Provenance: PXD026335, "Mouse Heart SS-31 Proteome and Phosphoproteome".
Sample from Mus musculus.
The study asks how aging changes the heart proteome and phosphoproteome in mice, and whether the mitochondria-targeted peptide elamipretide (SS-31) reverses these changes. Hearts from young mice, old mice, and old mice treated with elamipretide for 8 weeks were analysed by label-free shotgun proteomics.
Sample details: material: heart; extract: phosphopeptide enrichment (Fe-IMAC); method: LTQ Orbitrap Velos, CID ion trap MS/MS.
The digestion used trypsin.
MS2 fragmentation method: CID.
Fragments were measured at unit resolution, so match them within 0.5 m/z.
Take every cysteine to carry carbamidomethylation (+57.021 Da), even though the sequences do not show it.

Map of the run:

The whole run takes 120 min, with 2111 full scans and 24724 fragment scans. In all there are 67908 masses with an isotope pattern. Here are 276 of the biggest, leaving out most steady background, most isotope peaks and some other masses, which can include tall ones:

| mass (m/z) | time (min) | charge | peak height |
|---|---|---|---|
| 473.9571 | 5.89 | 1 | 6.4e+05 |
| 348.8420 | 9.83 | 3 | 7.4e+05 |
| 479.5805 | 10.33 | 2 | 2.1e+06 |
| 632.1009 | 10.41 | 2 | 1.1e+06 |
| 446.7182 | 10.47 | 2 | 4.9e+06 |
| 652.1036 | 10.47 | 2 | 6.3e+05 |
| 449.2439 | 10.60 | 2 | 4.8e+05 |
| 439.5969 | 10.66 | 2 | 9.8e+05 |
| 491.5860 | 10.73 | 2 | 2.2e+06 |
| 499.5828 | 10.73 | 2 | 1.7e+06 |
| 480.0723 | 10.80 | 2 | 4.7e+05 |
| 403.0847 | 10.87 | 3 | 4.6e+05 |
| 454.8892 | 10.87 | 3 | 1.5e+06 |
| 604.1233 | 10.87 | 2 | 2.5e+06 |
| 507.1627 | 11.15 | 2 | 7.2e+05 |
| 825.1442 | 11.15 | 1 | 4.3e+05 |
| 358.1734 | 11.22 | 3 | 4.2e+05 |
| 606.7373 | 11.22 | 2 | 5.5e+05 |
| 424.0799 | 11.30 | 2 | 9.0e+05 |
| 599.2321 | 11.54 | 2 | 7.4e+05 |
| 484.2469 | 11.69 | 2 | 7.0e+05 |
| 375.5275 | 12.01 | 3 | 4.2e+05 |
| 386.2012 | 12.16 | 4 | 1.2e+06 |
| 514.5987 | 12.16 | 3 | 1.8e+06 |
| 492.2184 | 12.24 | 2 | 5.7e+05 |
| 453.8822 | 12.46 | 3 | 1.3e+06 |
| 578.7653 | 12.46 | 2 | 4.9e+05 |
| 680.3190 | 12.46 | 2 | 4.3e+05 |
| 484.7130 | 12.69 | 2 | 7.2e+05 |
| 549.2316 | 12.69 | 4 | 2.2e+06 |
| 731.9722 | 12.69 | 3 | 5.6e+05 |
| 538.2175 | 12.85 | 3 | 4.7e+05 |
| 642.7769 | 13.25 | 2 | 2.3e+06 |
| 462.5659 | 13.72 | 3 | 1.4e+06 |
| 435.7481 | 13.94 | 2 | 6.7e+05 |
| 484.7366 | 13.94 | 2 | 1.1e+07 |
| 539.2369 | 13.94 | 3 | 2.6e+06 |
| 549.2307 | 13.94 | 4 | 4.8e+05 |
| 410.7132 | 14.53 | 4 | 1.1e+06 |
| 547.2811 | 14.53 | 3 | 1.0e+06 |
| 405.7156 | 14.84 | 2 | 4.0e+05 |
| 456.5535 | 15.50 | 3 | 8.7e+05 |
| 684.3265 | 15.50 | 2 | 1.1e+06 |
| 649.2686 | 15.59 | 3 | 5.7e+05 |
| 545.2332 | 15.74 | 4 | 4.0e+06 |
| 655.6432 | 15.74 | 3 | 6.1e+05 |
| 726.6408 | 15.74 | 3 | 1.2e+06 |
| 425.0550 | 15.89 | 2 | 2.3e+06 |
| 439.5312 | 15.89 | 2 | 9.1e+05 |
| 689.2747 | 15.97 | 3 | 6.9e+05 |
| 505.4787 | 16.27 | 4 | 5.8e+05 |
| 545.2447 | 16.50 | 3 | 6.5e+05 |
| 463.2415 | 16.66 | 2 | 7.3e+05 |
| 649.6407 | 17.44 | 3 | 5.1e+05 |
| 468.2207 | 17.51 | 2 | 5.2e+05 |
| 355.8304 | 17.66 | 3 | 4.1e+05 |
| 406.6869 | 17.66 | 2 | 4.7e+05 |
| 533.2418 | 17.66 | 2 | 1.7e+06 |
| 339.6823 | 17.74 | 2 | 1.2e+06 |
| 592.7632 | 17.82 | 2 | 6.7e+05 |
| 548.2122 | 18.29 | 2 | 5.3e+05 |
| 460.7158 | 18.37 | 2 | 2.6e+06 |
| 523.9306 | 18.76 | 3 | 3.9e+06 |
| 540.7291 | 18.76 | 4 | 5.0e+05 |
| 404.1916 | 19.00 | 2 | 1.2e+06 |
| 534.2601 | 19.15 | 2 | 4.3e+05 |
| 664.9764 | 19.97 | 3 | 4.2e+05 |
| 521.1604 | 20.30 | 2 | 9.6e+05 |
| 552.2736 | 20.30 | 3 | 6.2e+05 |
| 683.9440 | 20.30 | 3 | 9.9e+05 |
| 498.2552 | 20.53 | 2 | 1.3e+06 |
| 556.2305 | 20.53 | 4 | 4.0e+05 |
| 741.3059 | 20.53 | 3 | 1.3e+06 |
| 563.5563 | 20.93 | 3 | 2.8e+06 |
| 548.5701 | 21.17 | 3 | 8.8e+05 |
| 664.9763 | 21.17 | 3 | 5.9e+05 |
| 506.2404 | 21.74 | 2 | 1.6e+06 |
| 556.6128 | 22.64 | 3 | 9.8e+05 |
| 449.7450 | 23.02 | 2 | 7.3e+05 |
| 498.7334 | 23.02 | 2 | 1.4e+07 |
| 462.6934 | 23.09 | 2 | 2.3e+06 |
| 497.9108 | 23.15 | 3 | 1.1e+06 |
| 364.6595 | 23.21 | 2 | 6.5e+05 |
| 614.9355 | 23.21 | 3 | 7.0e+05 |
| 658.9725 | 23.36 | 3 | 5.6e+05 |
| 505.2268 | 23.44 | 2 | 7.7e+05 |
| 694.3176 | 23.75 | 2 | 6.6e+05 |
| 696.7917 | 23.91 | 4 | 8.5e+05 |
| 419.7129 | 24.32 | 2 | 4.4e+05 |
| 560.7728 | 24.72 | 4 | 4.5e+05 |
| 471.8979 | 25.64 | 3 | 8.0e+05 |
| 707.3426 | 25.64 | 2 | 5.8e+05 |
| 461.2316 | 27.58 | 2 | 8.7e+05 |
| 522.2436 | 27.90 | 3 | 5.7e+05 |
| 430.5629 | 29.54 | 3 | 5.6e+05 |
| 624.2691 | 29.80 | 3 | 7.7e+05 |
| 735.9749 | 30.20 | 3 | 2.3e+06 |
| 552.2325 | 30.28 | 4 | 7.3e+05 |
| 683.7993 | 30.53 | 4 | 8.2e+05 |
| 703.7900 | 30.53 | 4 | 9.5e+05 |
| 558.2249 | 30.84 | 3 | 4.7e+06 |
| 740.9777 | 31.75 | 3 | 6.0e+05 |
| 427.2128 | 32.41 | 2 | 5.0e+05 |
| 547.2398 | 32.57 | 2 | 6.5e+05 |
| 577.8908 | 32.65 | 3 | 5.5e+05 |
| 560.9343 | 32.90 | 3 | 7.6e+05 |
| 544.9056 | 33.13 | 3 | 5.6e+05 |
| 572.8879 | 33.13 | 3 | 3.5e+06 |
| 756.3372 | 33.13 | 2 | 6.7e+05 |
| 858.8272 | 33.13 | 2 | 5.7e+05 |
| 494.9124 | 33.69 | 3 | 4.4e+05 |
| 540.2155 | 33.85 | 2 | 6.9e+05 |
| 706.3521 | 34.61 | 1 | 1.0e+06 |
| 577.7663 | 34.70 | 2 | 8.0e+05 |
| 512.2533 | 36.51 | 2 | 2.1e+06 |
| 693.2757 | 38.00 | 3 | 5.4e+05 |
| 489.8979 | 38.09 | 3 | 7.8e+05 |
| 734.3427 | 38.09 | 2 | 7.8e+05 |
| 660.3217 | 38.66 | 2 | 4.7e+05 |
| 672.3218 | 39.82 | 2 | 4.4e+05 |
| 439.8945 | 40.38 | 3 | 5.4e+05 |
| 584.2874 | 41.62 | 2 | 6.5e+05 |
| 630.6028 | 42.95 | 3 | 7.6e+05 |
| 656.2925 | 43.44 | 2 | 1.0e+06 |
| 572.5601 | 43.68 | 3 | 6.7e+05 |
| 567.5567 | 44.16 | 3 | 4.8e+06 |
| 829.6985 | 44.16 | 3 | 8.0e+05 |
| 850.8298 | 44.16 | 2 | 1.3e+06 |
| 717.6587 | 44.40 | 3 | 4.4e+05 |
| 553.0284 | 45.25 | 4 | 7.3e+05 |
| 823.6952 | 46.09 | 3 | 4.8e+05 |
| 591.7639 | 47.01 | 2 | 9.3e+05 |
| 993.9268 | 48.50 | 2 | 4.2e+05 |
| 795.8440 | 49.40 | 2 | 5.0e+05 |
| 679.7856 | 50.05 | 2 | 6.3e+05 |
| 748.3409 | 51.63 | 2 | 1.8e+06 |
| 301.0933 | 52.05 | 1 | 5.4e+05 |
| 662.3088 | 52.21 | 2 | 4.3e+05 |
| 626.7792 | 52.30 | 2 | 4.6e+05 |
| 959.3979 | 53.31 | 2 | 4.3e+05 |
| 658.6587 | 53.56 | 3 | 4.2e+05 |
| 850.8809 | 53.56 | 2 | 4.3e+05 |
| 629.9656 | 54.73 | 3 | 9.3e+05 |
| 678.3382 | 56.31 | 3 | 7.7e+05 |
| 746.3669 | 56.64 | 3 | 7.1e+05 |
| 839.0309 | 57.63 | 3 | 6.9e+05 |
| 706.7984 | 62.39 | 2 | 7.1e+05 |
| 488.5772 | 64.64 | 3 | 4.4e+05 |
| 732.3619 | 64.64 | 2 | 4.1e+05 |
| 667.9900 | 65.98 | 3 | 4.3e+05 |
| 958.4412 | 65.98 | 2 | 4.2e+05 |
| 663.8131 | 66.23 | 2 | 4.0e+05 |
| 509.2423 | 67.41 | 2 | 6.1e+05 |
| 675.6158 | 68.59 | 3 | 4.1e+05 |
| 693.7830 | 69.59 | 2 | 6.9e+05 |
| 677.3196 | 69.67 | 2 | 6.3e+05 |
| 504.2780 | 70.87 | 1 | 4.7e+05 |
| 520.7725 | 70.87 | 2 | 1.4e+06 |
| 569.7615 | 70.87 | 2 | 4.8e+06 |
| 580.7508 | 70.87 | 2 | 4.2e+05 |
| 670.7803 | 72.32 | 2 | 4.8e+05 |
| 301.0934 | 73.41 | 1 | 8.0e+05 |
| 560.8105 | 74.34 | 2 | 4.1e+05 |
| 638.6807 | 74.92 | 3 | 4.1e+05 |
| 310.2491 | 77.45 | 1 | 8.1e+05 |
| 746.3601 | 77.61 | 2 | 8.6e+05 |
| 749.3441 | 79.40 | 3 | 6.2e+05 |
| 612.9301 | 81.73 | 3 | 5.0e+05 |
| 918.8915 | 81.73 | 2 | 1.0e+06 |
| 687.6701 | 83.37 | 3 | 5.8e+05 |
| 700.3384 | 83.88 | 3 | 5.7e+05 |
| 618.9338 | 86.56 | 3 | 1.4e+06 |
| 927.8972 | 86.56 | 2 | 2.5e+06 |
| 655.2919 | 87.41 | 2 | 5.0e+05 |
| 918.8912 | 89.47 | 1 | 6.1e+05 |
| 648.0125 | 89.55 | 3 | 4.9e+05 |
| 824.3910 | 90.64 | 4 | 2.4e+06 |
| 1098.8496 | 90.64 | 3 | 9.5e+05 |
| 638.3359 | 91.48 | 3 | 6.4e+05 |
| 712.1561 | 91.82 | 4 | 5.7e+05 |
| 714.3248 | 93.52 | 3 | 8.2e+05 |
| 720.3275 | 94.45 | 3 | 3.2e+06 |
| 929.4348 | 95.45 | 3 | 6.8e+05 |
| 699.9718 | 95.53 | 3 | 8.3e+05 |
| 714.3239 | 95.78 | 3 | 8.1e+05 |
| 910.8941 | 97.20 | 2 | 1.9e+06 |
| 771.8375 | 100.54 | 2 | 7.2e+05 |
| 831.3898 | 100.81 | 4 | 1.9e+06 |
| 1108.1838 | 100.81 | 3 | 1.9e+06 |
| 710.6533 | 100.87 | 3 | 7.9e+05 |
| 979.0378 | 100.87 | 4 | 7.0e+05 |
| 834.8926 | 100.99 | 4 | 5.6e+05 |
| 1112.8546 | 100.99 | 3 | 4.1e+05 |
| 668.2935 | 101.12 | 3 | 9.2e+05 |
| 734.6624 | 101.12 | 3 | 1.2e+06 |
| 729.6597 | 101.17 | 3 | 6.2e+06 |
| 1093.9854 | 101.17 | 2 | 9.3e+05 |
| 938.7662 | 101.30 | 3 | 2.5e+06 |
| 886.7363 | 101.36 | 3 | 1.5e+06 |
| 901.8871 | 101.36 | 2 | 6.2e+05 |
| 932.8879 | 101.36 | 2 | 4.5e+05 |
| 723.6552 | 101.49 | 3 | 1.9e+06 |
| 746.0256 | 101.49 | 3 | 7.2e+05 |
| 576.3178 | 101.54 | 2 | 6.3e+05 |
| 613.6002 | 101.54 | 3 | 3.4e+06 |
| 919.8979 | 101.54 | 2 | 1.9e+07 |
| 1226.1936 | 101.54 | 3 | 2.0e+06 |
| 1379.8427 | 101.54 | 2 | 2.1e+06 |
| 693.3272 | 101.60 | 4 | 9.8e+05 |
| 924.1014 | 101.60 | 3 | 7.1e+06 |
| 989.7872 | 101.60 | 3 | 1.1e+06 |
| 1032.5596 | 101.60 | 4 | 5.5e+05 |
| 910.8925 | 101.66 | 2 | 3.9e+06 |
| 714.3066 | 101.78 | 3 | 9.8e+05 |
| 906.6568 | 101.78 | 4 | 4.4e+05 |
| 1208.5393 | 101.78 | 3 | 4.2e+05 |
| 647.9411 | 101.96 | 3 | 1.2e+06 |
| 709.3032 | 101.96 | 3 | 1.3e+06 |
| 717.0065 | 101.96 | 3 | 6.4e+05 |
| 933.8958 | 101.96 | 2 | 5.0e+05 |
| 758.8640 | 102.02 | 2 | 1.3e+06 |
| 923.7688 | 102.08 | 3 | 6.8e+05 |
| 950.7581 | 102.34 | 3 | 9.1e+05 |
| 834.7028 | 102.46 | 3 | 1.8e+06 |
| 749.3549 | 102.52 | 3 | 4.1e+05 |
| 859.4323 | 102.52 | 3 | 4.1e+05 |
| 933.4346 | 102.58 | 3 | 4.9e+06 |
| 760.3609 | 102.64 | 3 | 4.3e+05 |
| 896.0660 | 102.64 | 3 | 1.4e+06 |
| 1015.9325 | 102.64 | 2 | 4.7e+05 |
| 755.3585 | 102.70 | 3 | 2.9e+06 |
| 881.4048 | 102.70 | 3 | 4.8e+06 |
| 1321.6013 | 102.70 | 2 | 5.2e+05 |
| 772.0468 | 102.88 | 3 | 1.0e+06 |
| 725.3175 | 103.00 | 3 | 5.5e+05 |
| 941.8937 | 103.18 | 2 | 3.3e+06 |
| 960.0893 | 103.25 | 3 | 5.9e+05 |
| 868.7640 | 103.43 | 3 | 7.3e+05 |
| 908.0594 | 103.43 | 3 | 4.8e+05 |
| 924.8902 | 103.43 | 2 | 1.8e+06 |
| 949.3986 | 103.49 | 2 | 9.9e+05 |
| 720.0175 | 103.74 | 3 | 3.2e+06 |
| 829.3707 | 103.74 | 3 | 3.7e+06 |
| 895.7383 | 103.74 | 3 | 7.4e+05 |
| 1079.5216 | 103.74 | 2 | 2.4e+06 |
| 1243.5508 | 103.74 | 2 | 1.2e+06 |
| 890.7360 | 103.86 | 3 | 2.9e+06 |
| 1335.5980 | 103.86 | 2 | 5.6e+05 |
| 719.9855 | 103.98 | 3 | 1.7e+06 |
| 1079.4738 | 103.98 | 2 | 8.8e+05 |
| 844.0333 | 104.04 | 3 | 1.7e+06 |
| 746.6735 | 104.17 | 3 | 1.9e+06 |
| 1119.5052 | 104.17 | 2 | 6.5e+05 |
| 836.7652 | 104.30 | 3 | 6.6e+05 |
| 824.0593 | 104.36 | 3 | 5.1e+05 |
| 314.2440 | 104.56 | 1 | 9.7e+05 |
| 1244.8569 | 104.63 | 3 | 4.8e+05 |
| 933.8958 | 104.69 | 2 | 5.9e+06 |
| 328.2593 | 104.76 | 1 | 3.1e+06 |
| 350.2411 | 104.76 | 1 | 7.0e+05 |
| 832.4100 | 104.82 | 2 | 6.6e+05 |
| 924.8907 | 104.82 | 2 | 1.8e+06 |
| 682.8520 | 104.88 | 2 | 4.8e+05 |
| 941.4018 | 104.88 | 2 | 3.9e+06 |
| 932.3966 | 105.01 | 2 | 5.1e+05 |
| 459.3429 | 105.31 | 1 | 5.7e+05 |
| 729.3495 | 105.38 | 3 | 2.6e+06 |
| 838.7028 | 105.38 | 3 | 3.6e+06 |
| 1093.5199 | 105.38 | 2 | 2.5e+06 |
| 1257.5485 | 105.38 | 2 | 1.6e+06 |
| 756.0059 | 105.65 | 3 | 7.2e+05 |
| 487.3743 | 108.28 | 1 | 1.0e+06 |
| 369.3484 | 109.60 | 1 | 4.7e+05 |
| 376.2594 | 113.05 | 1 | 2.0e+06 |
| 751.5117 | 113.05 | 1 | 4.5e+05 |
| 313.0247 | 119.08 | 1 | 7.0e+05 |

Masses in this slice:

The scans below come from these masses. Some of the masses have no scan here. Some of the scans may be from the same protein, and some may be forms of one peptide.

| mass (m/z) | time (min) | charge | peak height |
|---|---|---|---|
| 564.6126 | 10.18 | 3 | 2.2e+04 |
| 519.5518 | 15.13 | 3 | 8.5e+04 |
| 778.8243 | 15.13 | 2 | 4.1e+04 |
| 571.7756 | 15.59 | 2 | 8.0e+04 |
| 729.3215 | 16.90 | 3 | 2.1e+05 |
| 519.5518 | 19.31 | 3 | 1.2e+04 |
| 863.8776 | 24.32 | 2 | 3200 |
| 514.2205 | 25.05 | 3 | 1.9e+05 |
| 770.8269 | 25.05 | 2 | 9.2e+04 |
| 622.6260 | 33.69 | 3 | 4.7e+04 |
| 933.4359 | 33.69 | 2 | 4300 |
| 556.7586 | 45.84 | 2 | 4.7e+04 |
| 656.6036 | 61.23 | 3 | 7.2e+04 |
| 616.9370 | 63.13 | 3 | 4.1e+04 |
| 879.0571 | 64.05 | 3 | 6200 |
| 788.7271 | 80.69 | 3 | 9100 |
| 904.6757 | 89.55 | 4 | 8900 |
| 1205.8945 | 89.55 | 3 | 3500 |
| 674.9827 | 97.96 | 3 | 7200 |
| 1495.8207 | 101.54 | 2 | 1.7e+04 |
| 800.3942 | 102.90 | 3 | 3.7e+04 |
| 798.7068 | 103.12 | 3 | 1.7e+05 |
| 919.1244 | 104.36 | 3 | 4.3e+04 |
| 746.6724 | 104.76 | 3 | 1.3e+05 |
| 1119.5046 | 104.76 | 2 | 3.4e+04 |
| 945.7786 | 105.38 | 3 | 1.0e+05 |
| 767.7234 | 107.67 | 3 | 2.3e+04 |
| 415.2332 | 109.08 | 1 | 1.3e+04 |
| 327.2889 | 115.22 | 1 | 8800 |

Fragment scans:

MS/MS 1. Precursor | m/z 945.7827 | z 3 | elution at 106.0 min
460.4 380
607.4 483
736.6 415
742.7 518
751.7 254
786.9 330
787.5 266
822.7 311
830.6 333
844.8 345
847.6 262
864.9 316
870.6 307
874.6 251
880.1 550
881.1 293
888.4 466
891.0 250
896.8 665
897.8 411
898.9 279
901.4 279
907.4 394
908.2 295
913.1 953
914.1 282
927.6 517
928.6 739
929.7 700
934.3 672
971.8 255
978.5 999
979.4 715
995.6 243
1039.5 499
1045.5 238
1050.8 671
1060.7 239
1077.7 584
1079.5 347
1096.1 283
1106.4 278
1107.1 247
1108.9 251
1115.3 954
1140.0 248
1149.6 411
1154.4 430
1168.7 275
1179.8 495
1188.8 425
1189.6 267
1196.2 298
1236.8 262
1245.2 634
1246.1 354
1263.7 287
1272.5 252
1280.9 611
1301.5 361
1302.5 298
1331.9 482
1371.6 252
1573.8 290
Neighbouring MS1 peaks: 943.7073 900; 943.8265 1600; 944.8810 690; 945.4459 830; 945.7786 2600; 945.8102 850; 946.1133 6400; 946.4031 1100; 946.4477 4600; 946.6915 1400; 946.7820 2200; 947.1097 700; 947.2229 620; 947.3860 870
Peptide candidates:
1. APSY(ph)GAGELLDFSLADAVNQEFLATR (toss-up)
2. APS(ph)YGAGELLDFSLADAVNQEFLATR (long shot)
The site of the modification is ambiguous.
Interpreted peaks (top candidate): y4 at 460.4 | y5 at 607.4 | y6 at 736.6 | y8 at 978.5 | y9 at 1077.7 | y11 at 1263.7 | b10 at 1039.5 | b11 at 1154.4 | b12 at 1301.5 | b14++ at 751.7 | b15++ at 786.9 | b16++ at 844.8 | b17++ at 880.1 | b20++ at 1050.8 | b21++ at 1115.3 | b22++ at 1188.8 | b23++ at 1245.2 | b24++ at 1280.9 | y7-NH3 at 847.6 | y20-H2O++ at 1096.1 | y8 M+1 at 979.4 | b12 M+1 at 1302.5

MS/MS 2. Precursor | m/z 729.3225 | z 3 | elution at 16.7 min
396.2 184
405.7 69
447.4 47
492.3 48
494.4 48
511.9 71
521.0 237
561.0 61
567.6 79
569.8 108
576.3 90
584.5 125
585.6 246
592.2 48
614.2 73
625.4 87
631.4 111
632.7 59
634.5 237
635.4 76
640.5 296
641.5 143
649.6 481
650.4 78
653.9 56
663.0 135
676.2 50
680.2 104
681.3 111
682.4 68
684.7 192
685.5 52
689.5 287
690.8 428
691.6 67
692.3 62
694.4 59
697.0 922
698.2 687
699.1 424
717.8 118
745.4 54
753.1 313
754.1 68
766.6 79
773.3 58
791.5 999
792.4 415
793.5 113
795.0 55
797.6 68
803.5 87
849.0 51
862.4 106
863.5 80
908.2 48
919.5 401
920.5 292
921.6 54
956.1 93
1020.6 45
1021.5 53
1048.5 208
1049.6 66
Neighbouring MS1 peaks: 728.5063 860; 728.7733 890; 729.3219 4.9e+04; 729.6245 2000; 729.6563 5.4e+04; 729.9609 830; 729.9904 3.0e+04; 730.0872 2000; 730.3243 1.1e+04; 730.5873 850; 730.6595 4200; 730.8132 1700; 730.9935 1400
Peptide candidates:
1. RKEST(ph)PETEEGAPTTSEEK (toss-up)
2. RKES(ph)TPETEEGAPTTSEEK (toss-up)
The site of the modification is ambiguous.
Interpreted peaks (top candidate): y4 at 492.3 | y6 at 694.4 | y7 at 791.5 | y8 at 862.4 | y9 at 919.5 | y10 at 1048.5 | y14++ at 753.1 | b9++ at 569.8 | b10++ at 634.5 | b11++ at 663.0 | b14++ at 797.6 | b17++ at 956.1 | b18++ at 1020.6 | y5-NH3 at 576.3 | b5-H3PO4 at 584.5 | b7-H3PO4++ at 405.7 | b9-H3PO4++ at 521.0 | b10-H3PO4++ at 585.6 | b10-H2O++ at 625.4 | b11-H3PO4++ at 614.2 | b12-H3PO4++ at 649.6 | b12-H2O++ at 689.5 | b3-H2O or y7++ at 396.2 | precursor-H3PO4+++ at 697.0 | y7 M+1 at 792.4 | y9 M+1 at 920.5 | y10 M+1 at 1049.6

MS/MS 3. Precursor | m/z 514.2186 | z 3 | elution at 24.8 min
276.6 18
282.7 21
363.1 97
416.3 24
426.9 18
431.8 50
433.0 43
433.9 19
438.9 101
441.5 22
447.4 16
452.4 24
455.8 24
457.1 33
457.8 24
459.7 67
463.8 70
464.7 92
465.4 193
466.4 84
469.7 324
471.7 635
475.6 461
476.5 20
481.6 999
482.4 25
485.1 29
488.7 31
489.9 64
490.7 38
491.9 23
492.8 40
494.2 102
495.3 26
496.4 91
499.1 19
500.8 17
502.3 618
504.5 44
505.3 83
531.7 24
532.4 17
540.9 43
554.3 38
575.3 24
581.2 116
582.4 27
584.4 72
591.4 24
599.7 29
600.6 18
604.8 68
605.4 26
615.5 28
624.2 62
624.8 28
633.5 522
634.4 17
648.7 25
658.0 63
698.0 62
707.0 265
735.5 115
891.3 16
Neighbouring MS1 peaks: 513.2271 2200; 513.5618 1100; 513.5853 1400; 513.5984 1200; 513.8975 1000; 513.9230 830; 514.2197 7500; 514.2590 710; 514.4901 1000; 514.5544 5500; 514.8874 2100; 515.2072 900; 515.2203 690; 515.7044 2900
Peptide candidates:
1. AGFGTKGS(ph)SSSMTSR (toss-up)
2. AGFGTKGSS(ph)SSMTSR (long shot)
3. AGFGTKGSSS(ph)SMTSR (long shot)
The site of the modification is ambiguous.
Interpreted peaks (top candidate): y3 at 363.1 | y4 at 494.2 | y5 at 581.2 | y10++ at 554.3 | y11++ at 604.8 | y12++ at 633.5 | y13++ at 707.0 | y14++ at 735.5 | y10-H3PO4++ at 505.3 | y12-H3PO4++ at 584.4 | b10-H3PO4++ at 431.8 | b11-H3PO4++ at 475.6 | b12-H3PO4++ at 540.9 | b13-H3PO4++ at 591.4 | y13+++ or b10-H2O++ at 471.7 | precursor-H3PO4+++ at 481.6 | y4 M+1 at 495.3 | y5 M+1 at 582.4

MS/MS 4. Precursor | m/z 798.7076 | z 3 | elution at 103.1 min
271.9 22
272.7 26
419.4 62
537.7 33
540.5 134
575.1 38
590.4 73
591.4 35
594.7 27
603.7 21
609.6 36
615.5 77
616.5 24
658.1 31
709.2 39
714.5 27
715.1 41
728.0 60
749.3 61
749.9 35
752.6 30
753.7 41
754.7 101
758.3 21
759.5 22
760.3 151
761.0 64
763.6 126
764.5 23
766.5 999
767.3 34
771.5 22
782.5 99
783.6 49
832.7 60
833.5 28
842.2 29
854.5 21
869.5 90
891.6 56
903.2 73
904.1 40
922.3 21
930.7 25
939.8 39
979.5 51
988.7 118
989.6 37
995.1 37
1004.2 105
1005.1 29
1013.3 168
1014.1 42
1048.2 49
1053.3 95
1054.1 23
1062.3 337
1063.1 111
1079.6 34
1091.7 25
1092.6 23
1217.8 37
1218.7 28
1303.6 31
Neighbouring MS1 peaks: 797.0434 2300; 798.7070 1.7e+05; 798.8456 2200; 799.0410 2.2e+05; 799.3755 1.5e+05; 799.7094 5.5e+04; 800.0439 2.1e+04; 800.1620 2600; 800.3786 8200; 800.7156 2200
Peptide candidates:
1. RTFGGAPGFSLGS(ph)PLSS(ph)PVFPR (very likely)
Interpreted peaks: y3 at 419.4 | y5 at 615.5 | y6 at 782.5 | y7 at 869.5 | y9 at 1079.6 | y9++ at 540.5 | y11 at 1303.6 | y13++ at 752.6 | y16++ at 903.2 | b6 at 590.4 | b9 at 891.6 | b11 at 1091.7 | b15++ at 763.6 | b19++ at 988.7 | b20++ at 1062.3 | y7-H3PO4 at 771.5 | b13-H3PO4 at 1217.8 | b13-H3PO4++ at 609.6 | b14-H3PO4++ at 658.1 | b15-H3PO4++ at 714.5 | b15-H2O++ at 754.7 | b16-H3PO4++ at 758.3 | b19-H3PO4++ at 939.8 | b20-H3PO4++ at 1013.3 | b20-H2O++ at 1053.3 | precursor-H3PO4+++ at 766.5 | b6 M+1 at 591.4 | y5 M+1 at 616.5 | y6 M+1 at 783.6 | b13-H3PO4 M+1 at 1218.7

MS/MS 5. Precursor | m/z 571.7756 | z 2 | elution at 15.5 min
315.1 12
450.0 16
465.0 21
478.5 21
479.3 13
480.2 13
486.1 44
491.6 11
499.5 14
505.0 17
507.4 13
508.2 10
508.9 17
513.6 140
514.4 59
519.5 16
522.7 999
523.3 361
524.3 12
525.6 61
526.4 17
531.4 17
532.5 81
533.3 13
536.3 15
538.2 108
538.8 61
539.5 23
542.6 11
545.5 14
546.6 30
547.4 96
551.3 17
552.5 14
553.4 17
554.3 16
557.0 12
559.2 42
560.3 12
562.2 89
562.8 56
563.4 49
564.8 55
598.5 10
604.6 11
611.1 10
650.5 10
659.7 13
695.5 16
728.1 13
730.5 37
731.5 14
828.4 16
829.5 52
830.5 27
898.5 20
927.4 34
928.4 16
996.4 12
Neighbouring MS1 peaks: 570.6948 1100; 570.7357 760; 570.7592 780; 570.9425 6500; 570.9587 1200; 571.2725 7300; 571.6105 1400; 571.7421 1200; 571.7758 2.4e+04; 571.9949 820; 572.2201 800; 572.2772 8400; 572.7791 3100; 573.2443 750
Peptide candidates:
1. SKVGS(ph)TENIK (likely)
2. SKVGST(ph)ENIK (long shot)
The site of the modification is ambiguous.
Interpreted peaks (top candidate): y8 at 927.4 | b5 at 539.5 | y7-H3PO4 at 730.5 | y8-H3PO4 at 829.5 | b9-H3PO4 at 898.5 | precursor-H3PO4++ at 522.7 | precursor-H2O++ at 562.8 | y7-H3PO4 M+1 at 731.5 | y8-H3PO4 M+1 at 830.5 | y8 M+1 at 928.4

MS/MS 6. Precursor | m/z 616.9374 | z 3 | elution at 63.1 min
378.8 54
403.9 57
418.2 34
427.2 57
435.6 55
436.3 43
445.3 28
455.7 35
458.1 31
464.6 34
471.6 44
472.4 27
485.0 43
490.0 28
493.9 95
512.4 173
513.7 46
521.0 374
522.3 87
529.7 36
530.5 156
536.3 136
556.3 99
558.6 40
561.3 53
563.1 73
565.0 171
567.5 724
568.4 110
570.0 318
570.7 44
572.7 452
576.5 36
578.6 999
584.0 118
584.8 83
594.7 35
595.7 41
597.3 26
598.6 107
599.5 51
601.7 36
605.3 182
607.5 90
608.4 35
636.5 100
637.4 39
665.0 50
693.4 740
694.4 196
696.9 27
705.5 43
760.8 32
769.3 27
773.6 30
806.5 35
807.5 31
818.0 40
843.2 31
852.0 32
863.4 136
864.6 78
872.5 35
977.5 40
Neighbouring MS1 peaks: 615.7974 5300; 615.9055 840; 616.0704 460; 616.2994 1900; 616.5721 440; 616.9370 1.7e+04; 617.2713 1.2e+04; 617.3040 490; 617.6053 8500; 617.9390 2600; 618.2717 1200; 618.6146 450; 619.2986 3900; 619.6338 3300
Peptide candidates:
1. GS(ph)SQREFNGLGDCLTK (toss-up)
2. GSS(ph)QREFNGLGDCLTK (toss-up)
The site of the modification is ambiguous.
Interpreted peaks (top candidate): y4 at 521.0 | y5 at 636.5 | y6 at 693.4 | y7 at 806.5 | y8 at 863.4 | y9 at 977.5 | y12++ at 705.5 | b8++ at 493.9 | b10++ at 578.6 | b11++ at 607.5 | b10-H3PO4++ at 529.7 | b10-H2O++ at 570.0 | precursor-H3PO4+++ at 584.8 | y5 M+1 at 637.4 | y6 M+1 at 694.4 | y8 M+1 at 864.6

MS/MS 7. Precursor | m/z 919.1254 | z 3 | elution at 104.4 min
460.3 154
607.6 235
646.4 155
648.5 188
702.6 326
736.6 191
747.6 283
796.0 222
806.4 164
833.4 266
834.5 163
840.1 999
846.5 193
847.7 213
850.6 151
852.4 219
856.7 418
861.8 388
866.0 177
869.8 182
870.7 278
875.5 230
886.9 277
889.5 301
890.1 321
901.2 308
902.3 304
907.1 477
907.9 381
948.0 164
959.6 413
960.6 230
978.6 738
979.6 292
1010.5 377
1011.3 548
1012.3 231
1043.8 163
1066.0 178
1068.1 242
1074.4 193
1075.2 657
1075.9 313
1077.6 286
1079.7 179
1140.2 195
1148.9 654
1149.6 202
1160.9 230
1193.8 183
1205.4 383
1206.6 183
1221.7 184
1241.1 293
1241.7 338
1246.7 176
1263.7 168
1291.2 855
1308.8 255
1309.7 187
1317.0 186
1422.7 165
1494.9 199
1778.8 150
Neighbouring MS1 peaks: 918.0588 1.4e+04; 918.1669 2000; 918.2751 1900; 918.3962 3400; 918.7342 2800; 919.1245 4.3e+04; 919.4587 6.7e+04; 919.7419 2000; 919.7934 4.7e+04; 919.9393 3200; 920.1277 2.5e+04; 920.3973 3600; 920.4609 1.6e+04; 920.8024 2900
Peptide candidates:
1. APSYGAGELLDFSLADAVNQEFLATR (near certain)
Interpreted peaks: y4 at 460.3 | y5 at 607.6 | y6 at 736.6 | y8 at 978.6 | y9 at 1077.6 | y11 at 1263.7 | b10 at 959.6 | b11 at 1074.4 | b12 at 1221.7 | b13 at 1308.8 | b17++ at 840.1 | b18++ at 889.5 | b20++ at 1010.5 | b21++ at 1075.2 | b23++ at 1205.4 | b24++ at 1241.1 | b25++ at 1291.2 | y11-NH3 at 1246.7 | b14-H2O++ at 702.6 | b9 or y7-H2O at 846.5 | b22++ or y10 at 1148.9 | b10 M+1 at 960.6 | y8 M+1 at 979.6 | b13 M+1 at 1309.7

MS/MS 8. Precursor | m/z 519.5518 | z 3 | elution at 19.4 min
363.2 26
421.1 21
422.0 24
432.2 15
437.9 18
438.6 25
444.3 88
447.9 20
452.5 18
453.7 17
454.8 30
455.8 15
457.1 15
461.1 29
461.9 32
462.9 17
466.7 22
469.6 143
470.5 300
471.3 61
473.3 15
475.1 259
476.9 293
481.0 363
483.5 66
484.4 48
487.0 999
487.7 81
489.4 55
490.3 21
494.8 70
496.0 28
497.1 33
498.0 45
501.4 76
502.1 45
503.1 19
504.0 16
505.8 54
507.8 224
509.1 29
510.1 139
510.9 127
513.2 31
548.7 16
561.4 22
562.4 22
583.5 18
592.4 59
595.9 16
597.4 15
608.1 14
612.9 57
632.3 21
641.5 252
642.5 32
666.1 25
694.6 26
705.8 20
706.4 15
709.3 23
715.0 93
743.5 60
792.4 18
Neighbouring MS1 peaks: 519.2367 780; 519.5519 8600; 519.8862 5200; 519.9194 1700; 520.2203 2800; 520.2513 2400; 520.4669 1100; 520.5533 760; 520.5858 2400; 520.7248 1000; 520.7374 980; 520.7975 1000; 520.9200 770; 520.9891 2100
Peptide candidates:
1. AGFGTKGSS(ph)SSM(ox)TSR (toss-up)
2. AGFGTKGSSS(ph)SM(ox)TSR (long shot)
3. AGFGTKGS(ph)SSSM(ox)TSR (long shot)
4. AGFGTKGSSSS(ph)M(ox)TSR (long shot)
The site of the modification is ambiguous.
Interpreted peaks (top candidate): y3 at 363.2 | y4 at 510.1 | y8++ at 469.6 | y12++ at 641.5 | y13++ at 715.0 | y13+++ at 476.9 | b10++ at 481.0 | b11-H3PO4++ at 475.1 | precursor-H3PO4+++ at 487.0

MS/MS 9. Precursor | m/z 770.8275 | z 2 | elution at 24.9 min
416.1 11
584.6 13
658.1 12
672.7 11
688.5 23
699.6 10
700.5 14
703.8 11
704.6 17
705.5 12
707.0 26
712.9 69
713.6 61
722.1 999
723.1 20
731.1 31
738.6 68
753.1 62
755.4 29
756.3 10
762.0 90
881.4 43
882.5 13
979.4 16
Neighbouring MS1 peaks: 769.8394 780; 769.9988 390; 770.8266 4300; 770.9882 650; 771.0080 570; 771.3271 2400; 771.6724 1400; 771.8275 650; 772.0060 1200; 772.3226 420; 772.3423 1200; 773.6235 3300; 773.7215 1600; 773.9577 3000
Peptide candidates:
1. AGFGTKGS(ph)SSSMTSR (toss-up)
2. AGFGTKGSSS(ph)SMTSR (long shot)
3. AGFGTKGSSSS(ph)MTSR (long shot)
4. AGFGTKGSSSSMTS(ph)R (long shot)
The site of the modification is ambiguous.
Interpreted peaks (top candidate): y7 at 755.4 | y13++ at 707.0 | y9-H3PO4 at 881.4 | b8-H3PO4 at 688.5 | precursor-H3PO4++ at 722.1 | precursor-H2O++ at 762.0 | y7 M+1 at 756.3 | y9-H3PO4 M+1 at 882.5

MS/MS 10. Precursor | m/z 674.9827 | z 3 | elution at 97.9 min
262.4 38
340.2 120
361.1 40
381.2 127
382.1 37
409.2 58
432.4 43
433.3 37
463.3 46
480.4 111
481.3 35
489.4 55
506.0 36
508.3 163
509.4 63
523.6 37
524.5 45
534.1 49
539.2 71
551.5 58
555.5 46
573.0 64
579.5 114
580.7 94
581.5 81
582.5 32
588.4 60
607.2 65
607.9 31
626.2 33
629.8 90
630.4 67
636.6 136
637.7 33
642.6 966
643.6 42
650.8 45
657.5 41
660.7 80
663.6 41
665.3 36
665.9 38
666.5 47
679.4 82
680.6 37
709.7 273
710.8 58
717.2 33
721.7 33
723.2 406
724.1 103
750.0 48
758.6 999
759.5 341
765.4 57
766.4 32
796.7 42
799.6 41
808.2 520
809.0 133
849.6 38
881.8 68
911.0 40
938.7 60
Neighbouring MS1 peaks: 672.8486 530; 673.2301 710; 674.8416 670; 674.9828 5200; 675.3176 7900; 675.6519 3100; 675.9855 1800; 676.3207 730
Peptide candidates:
1. FGGFVAWNS(ph)LGQPHVNGR (near certain)
Interpreted peaks: y6 at 679.4 | y6++ at 340.2 | y9++ at 489.4 | y11++ at 629.8 | y12++ at 723.2 | y13++ at 758.6 | y14++ at 808.2 | b4 at 409.2 | b5 at 508.3 | b6 at 579.5 | b7 at 765.4 | y13-H3PO4++ at 709.7 | a4 at 381.2 | a5 or y9-H2O++ at 480.4 | precursor-H3PO4+++ at 642.6 | b5 M+1 at 509.4 | b7 M+1 at 766.4

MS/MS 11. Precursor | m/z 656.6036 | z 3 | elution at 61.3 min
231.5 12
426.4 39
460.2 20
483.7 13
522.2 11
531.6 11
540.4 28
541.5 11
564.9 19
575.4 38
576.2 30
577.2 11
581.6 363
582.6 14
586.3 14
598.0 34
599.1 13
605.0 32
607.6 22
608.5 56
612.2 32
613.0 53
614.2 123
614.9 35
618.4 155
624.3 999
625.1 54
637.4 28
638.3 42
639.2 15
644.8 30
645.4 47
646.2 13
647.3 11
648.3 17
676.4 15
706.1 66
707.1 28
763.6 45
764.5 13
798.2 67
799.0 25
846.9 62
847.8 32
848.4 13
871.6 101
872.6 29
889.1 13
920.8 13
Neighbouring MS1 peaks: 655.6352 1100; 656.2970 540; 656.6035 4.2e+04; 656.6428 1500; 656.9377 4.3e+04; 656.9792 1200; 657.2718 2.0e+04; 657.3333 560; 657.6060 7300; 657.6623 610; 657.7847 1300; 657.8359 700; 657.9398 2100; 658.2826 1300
Peptide candidates:
1. GAFS(ph)DSEDIDHHSLMAR (very likely)
Interpreted peaks: y7++ at 426.4 | y9++ at 540.4 | y10++ at 598.0 | y12++ at 706.1 | y13++ at 763.6 | y14++ at 846.9 | y15+++ at 614.2 | y15-H3PO4++ at 871.6 | y15-H3PO4+++ at 581.6 | b5-H3PO4 at 460.2 | precursor-H3PO4+++ at 624.3

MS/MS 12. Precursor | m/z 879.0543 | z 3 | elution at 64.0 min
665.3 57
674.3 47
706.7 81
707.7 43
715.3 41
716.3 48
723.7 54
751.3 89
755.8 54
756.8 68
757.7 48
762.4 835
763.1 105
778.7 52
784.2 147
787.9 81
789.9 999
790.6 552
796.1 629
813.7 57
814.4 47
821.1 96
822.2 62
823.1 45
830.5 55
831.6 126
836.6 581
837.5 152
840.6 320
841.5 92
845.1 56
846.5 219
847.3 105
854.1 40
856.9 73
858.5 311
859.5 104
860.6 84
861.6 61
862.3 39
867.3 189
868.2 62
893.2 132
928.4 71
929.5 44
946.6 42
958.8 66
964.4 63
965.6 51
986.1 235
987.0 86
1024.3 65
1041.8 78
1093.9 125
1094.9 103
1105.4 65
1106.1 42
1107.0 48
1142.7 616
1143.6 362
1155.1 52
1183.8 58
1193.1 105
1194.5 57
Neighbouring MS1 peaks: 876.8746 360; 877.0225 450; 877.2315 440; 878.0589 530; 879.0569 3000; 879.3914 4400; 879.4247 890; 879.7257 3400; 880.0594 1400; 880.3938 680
Peptide candidates:
1. YSTPSEGEIPERYS(ph)TPSGEALER (toss-up)
2. YSTPSEGEIPERY(ph)STPSGEALER (long shot)
3. YSTPSEGEIPERYST(ph)PSGEALER (long shot)
The site of the modification is ambiguous.
Interpreted peaks (top candidate): y8 at 858.5 | y13++ at 787.9 | y14++ at 836.6 | y15++ at 893.2 | y17++ at 986.1 | y20++ at 1142.7 | y20+++ at 762.4 | y21++ at 1193.1 | y21+++ at 796.1 | b6 at 665.3 | b9 at 964.4 | b14-H3PO4++ at 789.9 | b15-H3PO4++ at 840.6 | y19++ or y20-H3PO4++ at 1093.9 | precursor-H3PO4+++ at 846.5 | y8 M+1 at 859.5

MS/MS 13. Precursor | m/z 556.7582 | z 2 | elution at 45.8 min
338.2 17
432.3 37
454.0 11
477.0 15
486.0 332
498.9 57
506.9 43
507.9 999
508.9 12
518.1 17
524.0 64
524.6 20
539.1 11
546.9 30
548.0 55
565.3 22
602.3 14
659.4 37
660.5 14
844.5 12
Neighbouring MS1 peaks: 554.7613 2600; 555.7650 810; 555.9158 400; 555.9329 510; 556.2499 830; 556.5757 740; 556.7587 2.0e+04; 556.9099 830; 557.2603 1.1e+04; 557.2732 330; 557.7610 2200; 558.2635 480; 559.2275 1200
Peptide candidates:
1. TS(ph)GGAGGLGSLR (likely)
2. T(ph)SGGAGGLGSLR (long shot)
The site of the modification is ambiguous.
Interpreted peaks (top candidate): y4 at 432.3 | y7 at 659.4 | precursor-H3PO4++ at 507.9 | precursor-H2O++ at 548.0 | y7 M+1 at 660.5

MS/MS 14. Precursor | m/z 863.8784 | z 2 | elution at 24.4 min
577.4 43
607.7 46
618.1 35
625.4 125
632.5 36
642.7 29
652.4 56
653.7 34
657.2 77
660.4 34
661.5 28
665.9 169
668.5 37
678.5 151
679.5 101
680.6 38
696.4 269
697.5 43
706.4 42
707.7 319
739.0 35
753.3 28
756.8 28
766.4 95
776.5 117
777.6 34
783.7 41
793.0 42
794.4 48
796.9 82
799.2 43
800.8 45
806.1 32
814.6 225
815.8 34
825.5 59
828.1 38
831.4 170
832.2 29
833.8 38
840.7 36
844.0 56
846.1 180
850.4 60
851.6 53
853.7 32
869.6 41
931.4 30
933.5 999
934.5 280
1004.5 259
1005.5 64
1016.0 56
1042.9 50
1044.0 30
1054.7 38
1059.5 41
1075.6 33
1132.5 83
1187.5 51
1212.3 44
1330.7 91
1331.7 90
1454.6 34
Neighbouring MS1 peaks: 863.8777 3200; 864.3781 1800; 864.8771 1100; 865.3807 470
Peptide candidates:
1. NTT(ph)PTGAAPPAGM(ox)TSTR (likely)
2. NT(ph)TPTGAAPPAGM(ox)TSTR (long shot)
The site of the modification is ambiguous.
Interpreted peaks (top candidate): y6 at 668.5 | y9 at 933.5 | y10 at 1004.5 | y11 at 1075.6 | y12 at 1132.5 | y14 at 1330.7 | y14++ at 665.9 | b6 at 652.4 | b8 at 794.4 | b11 at 1059.5 | y15-H3PO4++ at 707.7 | b5-H2O at 577.4 | b7-H3PO4 at 625.4 | b7-NH3 at 706.4 | b8-H3PO4 at 696.4 | b16-H3PO4 at 1454.6 | a8 at 766.4 | b8-H3PO4 M+1 at 697.5 | y9 M+1 at 934.5 | y10 M+1 at 1005.5 | y14 M+1 at 1331.7

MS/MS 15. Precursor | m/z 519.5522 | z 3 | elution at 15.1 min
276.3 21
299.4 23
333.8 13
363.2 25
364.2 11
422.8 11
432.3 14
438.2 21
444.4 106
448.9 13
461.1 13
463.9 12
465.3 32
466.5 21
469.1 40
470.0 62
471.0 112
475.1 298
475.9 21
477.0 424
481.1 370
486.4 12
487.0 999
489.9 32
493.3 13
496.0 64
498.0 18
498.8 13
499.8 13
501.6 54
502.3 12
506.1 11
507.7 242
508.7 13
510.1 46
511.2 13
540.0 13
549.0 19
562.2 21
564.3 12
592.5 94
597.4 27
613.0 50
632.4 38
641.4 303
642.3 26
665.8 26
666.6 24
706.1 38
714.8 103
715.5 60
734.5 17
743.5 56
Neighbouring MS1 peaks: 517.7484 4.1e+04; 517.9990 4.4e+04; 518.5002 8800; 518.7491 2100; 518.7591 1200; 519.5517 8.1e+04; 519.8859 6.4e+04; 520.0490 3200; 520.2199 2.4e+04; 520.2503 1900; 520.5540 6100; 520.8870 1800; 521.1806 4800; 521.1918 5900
Peptide candidates:
1. AGFGTKGSSS(ph)SM(ox)TSR (toss-up)
2. AGFGTKGS(ph)SSSM(ox)TSR (long shot)
3. AGFGTKGSS(ph)SSM(ox)TSR (long shot)
4. AGFGTKGSSSS(ph)M(ox)TSR (long shot)
The site of the modification is ambiguous.
Interpreted peaks (top candidate): y3 at 363.2 | y4 at 510.1 | y12++ at 641.4 | y13++ at 714.8 | y13+++ at 477.0 | y14++ at 743.5 | b10++ at 481.1 | y12-H3PO4++ at 592.5 | y13-H3PO4++ at 665.8 | y13-H3PO4+++ at 444.4 | b11-H3PO4++ at 475.1 | precursor-H3PO4+++ at 487.0 | y4 M+1 at 511.2

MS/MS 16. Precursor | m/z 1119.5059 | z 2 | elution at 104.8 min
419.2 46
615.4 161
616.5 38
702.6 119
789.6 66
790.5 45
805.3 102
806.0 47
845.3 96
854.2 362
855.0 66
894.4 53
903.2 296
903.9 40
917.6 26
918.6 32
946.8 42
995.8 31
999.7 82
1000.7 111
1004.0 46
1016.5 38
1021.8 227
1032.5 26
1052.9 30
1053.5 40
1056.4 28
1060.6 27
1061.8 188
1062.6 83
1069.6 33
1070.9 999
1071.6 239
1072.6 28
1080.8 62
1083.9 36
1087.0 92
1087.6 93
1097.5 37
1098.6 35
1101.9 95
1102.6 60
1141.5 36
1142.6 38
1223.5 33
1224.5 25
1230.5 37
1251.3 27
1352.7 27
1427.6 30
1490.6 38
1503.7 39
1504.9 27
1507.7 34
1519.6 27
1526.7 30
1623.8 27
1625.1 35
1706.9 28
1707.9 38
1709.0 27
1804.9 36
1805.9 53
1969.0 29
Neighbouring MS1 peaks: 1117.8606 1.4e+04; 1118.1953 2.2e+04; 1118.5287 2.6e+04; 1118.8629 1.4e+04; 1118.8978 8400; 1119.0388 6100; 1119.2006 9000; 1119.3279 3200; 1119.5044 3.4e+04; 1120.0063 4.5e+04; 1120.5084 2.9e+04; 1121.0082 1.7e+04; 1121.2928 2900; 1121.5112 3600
Against scan 4, the neutral mass is about 156.10 Da lighter. Shared peaks include that scan's y3, y5 and y16++.
Peptide candidates:
1. TFGGAPGFS(ph)LGS(ph)PLSSPVFPR (very likely)
2. TFGGAPGFS(ph)LGSPLS(ph)SPVFPR (long shot)
The site of the modification is ambiguous.
Interpreted peaks (top candidate): y3 at 419.2 | y5 at 615.4 | y6 at 702.6 | y7 at 789.6 | y9 at 999.7 | y11 at 1223.5 | y13 at 1503.7 | y15 at 1707.9 | y16 at 1804.9 | y16++ at 903.2 | y19++ at 995.8 | b16 at 1623.8 | y15-H3PO4++ at 805.3 | y16-H3PO4 at 1706.9 | y16-H3PO4++ at 854.2 | b10-H3PO4 at 917.6 | b12-H3PO4 at 1141.5 | precursor-H3PO4++ at 1070.9 | y5 M+1 at 616.5 | y11 M+1 at 1224.5 | y13 M+1 at 1504.9 | y15 M+1 at 1709.0

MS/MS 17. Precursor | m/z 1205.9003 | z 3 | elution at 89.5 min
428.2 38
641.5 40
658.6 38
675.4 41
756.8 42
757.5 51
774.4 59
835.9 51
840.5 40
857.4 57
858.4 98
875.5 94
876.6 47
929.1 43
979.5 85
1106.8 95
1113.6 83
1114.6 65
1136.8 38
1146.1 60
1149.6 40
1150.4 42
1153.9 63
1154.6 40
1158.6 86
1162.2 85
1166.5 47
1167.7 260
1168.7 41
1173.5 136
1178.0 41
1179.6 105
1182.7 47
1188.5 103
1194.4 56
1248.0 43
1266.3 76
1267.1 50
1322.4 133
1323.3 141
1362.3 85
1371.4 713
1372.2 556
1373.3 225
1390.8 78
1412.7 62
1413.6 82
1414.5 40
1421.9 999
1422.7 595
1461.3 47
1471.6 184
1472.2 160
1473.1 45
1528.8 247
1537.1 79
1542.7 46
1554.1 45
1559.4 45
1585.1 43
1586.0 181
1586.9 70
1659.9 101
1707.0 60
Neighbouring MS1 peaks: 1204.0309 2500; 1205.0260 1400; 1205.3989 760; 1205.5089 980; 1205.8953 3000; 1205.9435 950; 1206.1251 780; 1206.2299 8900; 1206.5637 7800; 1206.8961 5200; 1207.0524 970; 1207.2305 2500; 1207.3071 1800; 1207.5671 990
Peptide candidates:
1. VAEFNNVTPLSEEEVTSVKDM(ox)S(ph)PSAETEAPLAK (very likely)
Interpreted peaks: y4 at 428.2 | y8 at 858.4 | y11 at 1113.6 | y15++ at 835.9 | y17++ at 929.1 | y18++ at 979.5 | y23++ at 1266.3 | y25++ at 1371.4 | y26++ at 1421.9 | y27++ at 1471.6 | b6 at 675.4 | b7 at 774.4 | b8 at 875.5 | b28++ at 1559.4 | y8-H2O at 840.5 | y12-H3PO4 at 1182.7 | y25-H2O++ at 1362.3 | b8-H2O at 857.4 | b11-H2O at 1154.6 | b13-NH3 at 1413.6 | y25-H3PO4++ or y24++ at 1322.4 | b8 M+1 at 876.6 | y11 M+1 at 1114.6 | b13-NH3 M+1 at 1414.5

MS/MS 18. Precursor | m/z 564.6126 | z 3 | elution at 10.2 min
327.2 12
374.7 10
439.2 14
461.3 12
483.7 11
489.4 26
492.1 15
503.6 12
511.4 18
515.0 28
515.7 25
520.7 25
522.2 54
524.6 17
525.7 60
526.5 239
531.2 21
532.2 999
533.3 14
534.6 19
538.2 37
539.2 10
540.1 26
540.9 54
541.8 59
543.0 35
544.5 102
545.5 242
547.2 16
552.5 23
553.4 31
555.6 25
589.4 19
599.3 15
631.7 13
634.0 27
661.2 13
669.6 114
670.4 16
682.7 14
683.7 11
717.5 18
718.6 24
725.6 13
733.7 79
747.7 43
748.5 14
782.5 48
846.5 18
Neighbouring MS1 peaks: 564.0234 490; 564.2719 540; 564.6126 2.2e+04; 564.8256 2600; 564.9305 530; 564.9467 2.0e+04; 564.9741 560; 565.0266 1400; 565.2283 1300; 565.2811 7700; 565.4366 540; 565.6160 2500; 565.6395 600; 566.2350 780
Peptide candidates:
1. KKAS(ph)LTHEQQQSAR (very likely)
2. KKASLT(ph)HEQQQSAR (long shot)
The site of the modification is ambiguous.
Interpreted peaks (top candidate): y12++ at 718.6 | y13++ at 782.5 | b9++ at 552.5 | y11-H3PO4++ at 634.0 | y12-H3PO4++ at 669.6 | precursor-H3PO4+++ at 532.2

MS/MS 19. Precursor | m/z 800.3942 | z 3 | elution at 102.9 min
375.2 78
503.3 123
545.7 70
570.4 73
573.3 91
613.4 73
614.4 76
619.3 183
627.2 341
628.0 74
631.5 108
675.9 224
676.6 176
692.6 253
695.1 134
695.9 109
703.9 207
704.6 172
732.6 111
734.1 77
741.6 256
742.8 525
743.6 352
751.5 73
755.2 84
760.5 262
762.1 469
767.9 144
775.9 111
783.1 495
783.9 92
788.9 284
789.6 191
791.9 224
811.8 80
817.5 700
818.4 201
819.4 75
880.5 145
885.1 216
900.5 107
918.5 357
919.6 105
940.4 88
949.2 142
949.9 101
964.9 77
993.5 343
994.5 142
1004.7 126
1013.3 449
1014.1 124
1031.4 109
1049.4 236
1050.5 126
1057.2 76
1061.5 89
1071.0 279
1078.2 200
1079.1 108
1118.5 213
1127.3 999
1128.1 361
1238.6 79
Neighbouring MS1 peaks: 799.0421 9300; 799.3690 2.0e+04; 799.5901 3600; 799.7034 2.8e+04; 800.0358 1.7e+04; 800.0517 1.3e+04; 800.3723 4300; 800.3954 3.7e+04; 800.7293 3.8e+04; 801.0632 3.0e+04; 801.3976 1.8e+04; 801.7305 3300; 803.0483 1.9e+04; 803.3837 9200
Peptide candidates:
1. RLSLS(ph)QDLPFLMTGEQQDLK (toss-up)
2. RLS(ph)LSQDLPFLMTGEQQDLK (toss-up)
The site of the modification is ambiguous.
Interpreted peaks (top candidate): y3 at 375.2 | y4 at 503.3 | y7 at 817.5 | y8 at 918.5 | y9 at 1049.4 | y12++ at 703.9 | b7 at 880.5 | b8 at 993.5 | b9++ at 545.7 | b11++ at 675.9 | b12++ at 741.6 | b13++ at 791.9 | b15++ at 885.1 | b16++ at 949.2 | b17++ at 1013.3 | b19++ at 1127.3 | y5-H2O at 613.4 | y5-NH3 at 614.4 | y13-H2O++ at 751.5 | b10-H3PO4++ at 570.4 | b11-H3PO4++ at 627.2 | b12-H3PO4++ at 692.6 | b12-H2O++ at 732.6 | b13-H3PO4++ at 742.8 | b13-H2O++ at 783.1 | b18-H2O++ at 1061.5 | b19-H3PO4++ at 1078.2 | b10++ or b5-H2O at 619.3 | y13++ or y6 at 760.5 | precursor-H3PO4+++ at 767.9 | y7 M+1 at 818.4 | y8 M+1 at 919.6 | b8 M+1 at 994.5 | y9 M+1 at 1050.5

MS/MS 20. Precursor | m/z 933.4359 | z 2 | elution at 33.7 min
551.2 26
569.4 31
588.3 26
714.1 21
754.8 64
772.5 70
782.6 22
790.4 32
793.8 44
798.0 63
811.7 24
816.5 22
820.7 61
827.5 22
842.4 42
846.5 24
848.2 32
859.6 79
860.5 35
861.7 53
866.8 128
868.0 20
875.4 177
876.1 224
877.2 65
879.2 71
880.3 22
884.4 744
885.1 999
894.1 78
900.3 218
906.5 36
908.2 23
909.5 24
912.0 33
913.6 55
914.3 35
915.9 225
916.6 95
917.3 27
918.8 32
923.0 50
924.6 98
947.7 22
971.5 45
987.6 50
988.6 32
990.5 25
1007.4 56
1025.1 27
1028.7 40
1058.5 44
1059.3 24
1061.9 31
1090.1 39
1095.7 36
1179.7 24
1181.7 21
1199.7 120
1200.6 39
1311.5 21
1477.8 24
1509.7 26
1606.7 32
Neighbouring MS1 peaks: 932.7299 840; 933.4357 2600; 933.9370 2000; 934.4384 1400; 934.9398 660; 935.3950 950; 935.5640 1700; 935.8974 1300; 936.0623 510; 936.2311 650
Peptide candidates:
1. LGTGGGGS(ph)PDKSPSAQELK (near certain)
Interpreted peaks: y5 at 588.3 | y7 at 772.5 | y8 at 859.6 | y9 at 987.6 | y11 at 1199.7 | y16++ at 798.0 | b11 at 1007.4 | b16 at 1477.8 | b17 at 1606.7 | y8-NH3 at 842.4 | y11-H2O at 1181.7 | b8-H3PO4 at 569.4 | b11-H3PO4 at 909.5 | b11-NH3 at 990.5 | precursor-H3PO4++ at 884.4 | precursor-H2O++ at 924.6 | y8 M+1 at 860.5 | y9 M+1 at 988.6 | y11 M+1 at 1200.6

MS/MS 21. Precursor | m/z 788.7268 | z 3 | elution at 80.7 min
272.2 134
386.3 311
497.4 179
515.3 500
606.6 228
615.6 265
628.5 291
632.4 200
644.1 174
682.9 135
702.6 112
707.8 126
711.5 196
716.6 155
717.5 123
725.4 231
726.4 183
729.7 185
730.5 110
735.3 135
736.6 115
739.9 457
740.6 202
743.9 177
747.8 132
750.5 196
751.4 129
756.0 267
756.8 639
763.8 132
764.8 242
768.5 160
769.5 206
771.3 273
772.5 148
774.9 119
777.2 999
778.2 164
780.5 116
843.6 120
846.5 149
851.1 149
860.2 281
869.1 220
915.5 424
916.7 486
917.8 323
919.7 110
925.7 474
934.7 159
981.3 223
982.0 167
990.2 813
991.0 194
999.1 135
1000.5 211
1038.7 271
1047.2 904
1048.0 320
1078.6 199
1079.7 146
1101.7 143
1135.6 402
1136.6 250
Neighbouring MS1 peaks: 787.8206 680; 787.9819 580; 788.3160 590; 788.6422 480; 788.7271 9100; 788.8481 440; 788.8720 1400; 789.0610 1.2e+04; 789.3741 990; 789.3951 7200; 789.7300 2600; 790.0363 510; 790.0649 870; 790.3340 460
Peptide candidates:
1. GPTLKPAFGMTQGYEGTLENPR (near certain)
Interpreted peaks: y2 at 272.2 | y3 at 386.3 | y4 at 515.3 | y5 at 628.5 | y8 at 915.5 | y9 at 1078.6 | y10 at 1135.6 | y11++ at 632.4 | y12++ at 682.9 | y14++ at 777.2 | y17++ at 934.7 | b5 at 497.4 | b10 at 1000.5 | b11 at 1101.7 | b12++ at 615.6 | b13++ at 644.1 | b14++ at 725.4 | b17++ at 869.1 | b18++ at 925.7 | b19++ at 990.2 | b20++ at 1047.2 | b18-H2O++ at 916.7 | y9 M+1 at 1079.7 | y10 M+1 at 1136.6

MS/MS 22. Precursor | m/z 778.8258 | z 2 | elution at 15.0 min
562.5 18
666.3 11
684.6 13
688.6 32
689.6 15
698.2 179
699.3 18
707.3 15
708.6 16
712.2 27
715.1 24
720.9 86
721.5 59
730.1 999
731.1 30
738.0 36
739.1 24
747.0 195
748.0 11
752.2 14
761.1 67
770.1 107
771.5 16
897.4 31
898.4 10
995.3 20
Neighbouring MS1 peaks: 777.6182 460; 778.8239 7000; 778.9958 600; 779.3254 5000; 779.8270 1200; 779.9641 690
Peptide candidates:
1. AGFGTKGS(ph)SSSM(ox)TSR (toss-up)
2. AGFGTKGSSS(ph)SM(ox)TSR (long shot)
3. AGFGTKGSS(ph)SSM(ox)TSR (long shot)
4. AGFGTKGSSSSM(ox)TS(ph)R (long shot)
The site of the modification is ambiguous.
Interpreted peaks (top candidate): y13++ at 715.1 | y9-H3PO4 at 897.4 | b8-H3PO4 at 688.6 | precursor-H3PO4++ at 730.1 | precursor-H2O++ at 770.1 | b8-H3PO4 M+1 at 689.6 | y9-H3PO4 M+1 at 898.4

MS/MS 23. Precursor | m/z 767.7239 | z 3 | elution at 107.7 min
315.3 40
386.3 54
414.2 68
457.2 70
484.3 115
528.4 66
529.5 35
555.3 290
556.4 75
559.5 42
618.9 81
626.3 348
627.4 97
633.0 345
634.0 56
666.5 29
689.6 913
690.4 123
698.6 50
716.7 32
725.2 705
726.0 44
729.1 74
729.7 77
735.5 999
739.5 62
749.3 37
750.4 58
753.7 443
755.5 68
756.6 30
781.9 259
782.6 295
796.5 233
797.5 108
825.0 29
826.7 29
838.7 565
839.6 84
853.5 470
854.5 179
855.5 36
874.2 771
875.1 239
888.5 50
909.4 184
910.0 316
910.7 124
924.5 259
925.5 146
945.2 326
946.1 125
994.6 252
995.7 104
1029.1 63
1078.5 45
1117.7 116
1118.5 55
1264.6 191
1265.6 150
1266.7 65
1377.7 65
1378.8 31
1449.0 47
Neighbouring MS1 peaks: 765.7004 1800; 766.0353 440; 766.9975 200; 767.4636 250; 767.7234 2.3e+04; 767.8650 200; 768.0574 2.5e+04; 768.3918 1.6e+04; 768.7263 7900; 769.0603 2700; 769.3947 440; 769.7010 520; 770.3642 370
Peptide candidates:
1. (ac)-GDQALSFLKDFLAGGIAAAVS(ph)K (near certain)
Interpreted peaks: y4 at 484.3 | y5 at 555.3 | y6 at 626.3 | y7 at 739.5 | y8 at 796.5 | y9 at 853.5 | y10 at 924.5 | b4 at 414.2 | b10 at 1117.7 | b10++ at 559.5 | b11 at 1264.6 | b11++ at 633.0 | b12 at 1377.7 | b12++ at 689.6 | b13++ at 725.2 | b14++ at 753.7 | b15++ at 781.9 | b16++ at 838.7 | b17++ at 874.2 | b18++ at 909.4 | b19++ at 945.2 | b20++ at 994.6 | y4-H3PO4 at 386.3 | y5-H3PO4 at 457.2 | y6-H3PO4 at 528.4 | y8-H3PO4 at 698.6 | y9-H3PO4 at 755.5 | b21-H3PO4++ at 1029.1 | precursor-H3PO4+++ at 735.5 | y5 M+1 at 556.4 | y6 M+1 at 627.4 | y9-H3PO4 M+1 at 756.6 | y8 M+1 at 797.5 | y9 M+1 at 854.5 | y10 M+1 at 925.5 | b10 M+1 at 1118.5 | b11 M+1 at 1265.6 | b12 M+1 at 1378.8

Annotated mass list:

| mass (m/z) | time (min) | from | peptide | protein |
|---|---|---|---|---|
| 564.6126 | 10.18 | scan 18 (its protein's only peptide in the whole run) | KKAS(ph)LTHEQQQSAR (site uncertain) | Chchd6 (rests on one peptide) |
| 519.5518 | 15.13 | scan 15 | AGFGTKGSSS(ph)SM(ox)TSR (site uncertain) | Des |
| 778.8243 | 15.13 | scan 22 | AGFGTKGS(ph)SSSM(ox)TSR (only a guess) | Des, if the peptide is right |
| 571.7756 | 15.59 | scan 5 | SKVGS(ph)TENIK (uncertain) | Map4, if the peptide is right |
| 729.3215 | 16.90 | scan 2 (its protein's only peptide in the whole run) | RKEST(ph)PETEEGAPTTSEEK (site uncertain) | Smpx (rests on one peptide) |
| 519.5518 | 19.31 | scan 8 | AGFGTKGSS(ph)SSM(ox)TSR (site uncertain) | Des |
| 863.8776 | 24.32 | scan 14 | NTT(ph)PTGAAPPAGM(ox)TSTR (site uncertain) | Map4 |
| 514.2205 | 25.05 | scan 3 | AGFGTKGS(ph)SSSMTSR (site uncertain) | Des |
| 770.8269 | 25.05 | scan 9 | AGFGTKGS(ph)SSSMTSR (only a guess) | Des, if the peptide is right |
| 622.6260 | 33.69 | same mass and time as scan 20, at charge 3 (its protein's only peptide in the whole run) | LGTGGGGS(ph)PDKSPSAQELK | Stub1 (rests on one peptide) |
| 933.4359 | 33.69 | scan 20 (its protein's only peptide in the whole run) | LGTGGGGS(ph)PDKSPSAQELK | Stub1 (rests on one peptide) |
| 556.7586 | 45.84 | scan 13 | TS(ph)GGAGGLGSLR (site uncertain) | Des |
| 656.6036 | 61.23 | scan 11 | GAFS(ph)DSEDIDHHSLMAR | Ttn |
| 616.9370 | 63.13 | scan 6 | GS(ph)SQREFNGLGDCLTK (site uncertain) | Slc25a4 |
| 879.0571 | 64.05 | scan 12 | YSTPSEGEIPERYS(ph)TPSGEALER (site uncertain) | Ttn |
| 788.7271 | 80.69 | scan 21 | GPTLKPAFGMTQGYEGTLENPR | Ttn |
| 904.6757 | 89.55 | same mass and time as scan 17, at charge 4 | VAEFNNVTPLSEEEVTSVKDM(ox)S(ph)PSAETEAPLAK | Map4 |
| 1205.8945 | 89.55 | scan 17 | VAEFNNVTPLSEEEVTSVKDM(ox)S(ph)PSAETEAPLAK | Map4 |
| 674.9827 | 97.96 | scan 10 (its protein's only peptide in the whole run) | FGGFVAWNS(ph)LGQPHVNGR | Ppm1k (rests on one peptide) |
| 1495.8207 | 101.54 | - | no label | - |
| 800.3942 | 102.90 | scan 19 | RLSLS(ph)QDLPFLMTGEQQDLK (site uncertain) | Ttn |
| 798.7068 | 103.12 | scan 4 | RTFGGAPGFSLGS(ph)PLSS(ph)PVFPR | Des |
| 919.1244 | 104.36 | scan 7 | APSYGAGELLDFSLADAVNQEFLATR | Des |
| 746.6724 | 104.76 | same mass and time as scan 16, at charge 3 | TFGGAPGFS(ph)LGS(ph)PLSSPVFPR (site uncertain) | Des |
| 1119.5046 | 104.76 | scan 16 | TFGGAPGFS(ph)LGS(ph)PLSSPVFPR (site uncertain) | Des |
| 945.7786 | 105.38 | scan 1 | APSY(ph)GAGELLDFSLADAVNQEFLATR (site uncertain) | Des |
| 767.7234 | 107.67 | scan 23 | (ac)-GDQALSFLKDFLAGGIAAAVS(ph)K | Slc25a4 |
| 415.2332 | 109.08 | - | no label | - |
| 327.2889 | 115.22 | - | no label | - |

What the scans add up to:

- Scans 1, 3, 4, 7, 8, 13, 15 and 16: 5 peptides of Desmin (Des, P31001). These scans cover residues 16-52, 59-70 and 79-104 of its 469 residues. Scans 9 and 22 may belong here too.
- Scans 6 and 23: 2 peptides of ADP/ATP translocase 1 (Slc25a4, P48962). These scans cover residues 2-23 and 148-163 of its 298 residues.
- Scans 11, 12, 19 and 21: 4 peptides of Isoform 3 of Titin (Ttn, A2ASS6-3). These scans cover residues 3429-3445, 4685-4706, 4718-4737 and 4921-4943 of its 5508 residues.
- Scans 14 and 17: 2 peptides of Microtubule-associated protein 4 (Map4, P27546). These scans cover residues 496-528 and 845-861 of its 1125 residues. Scan 5 may belong here too.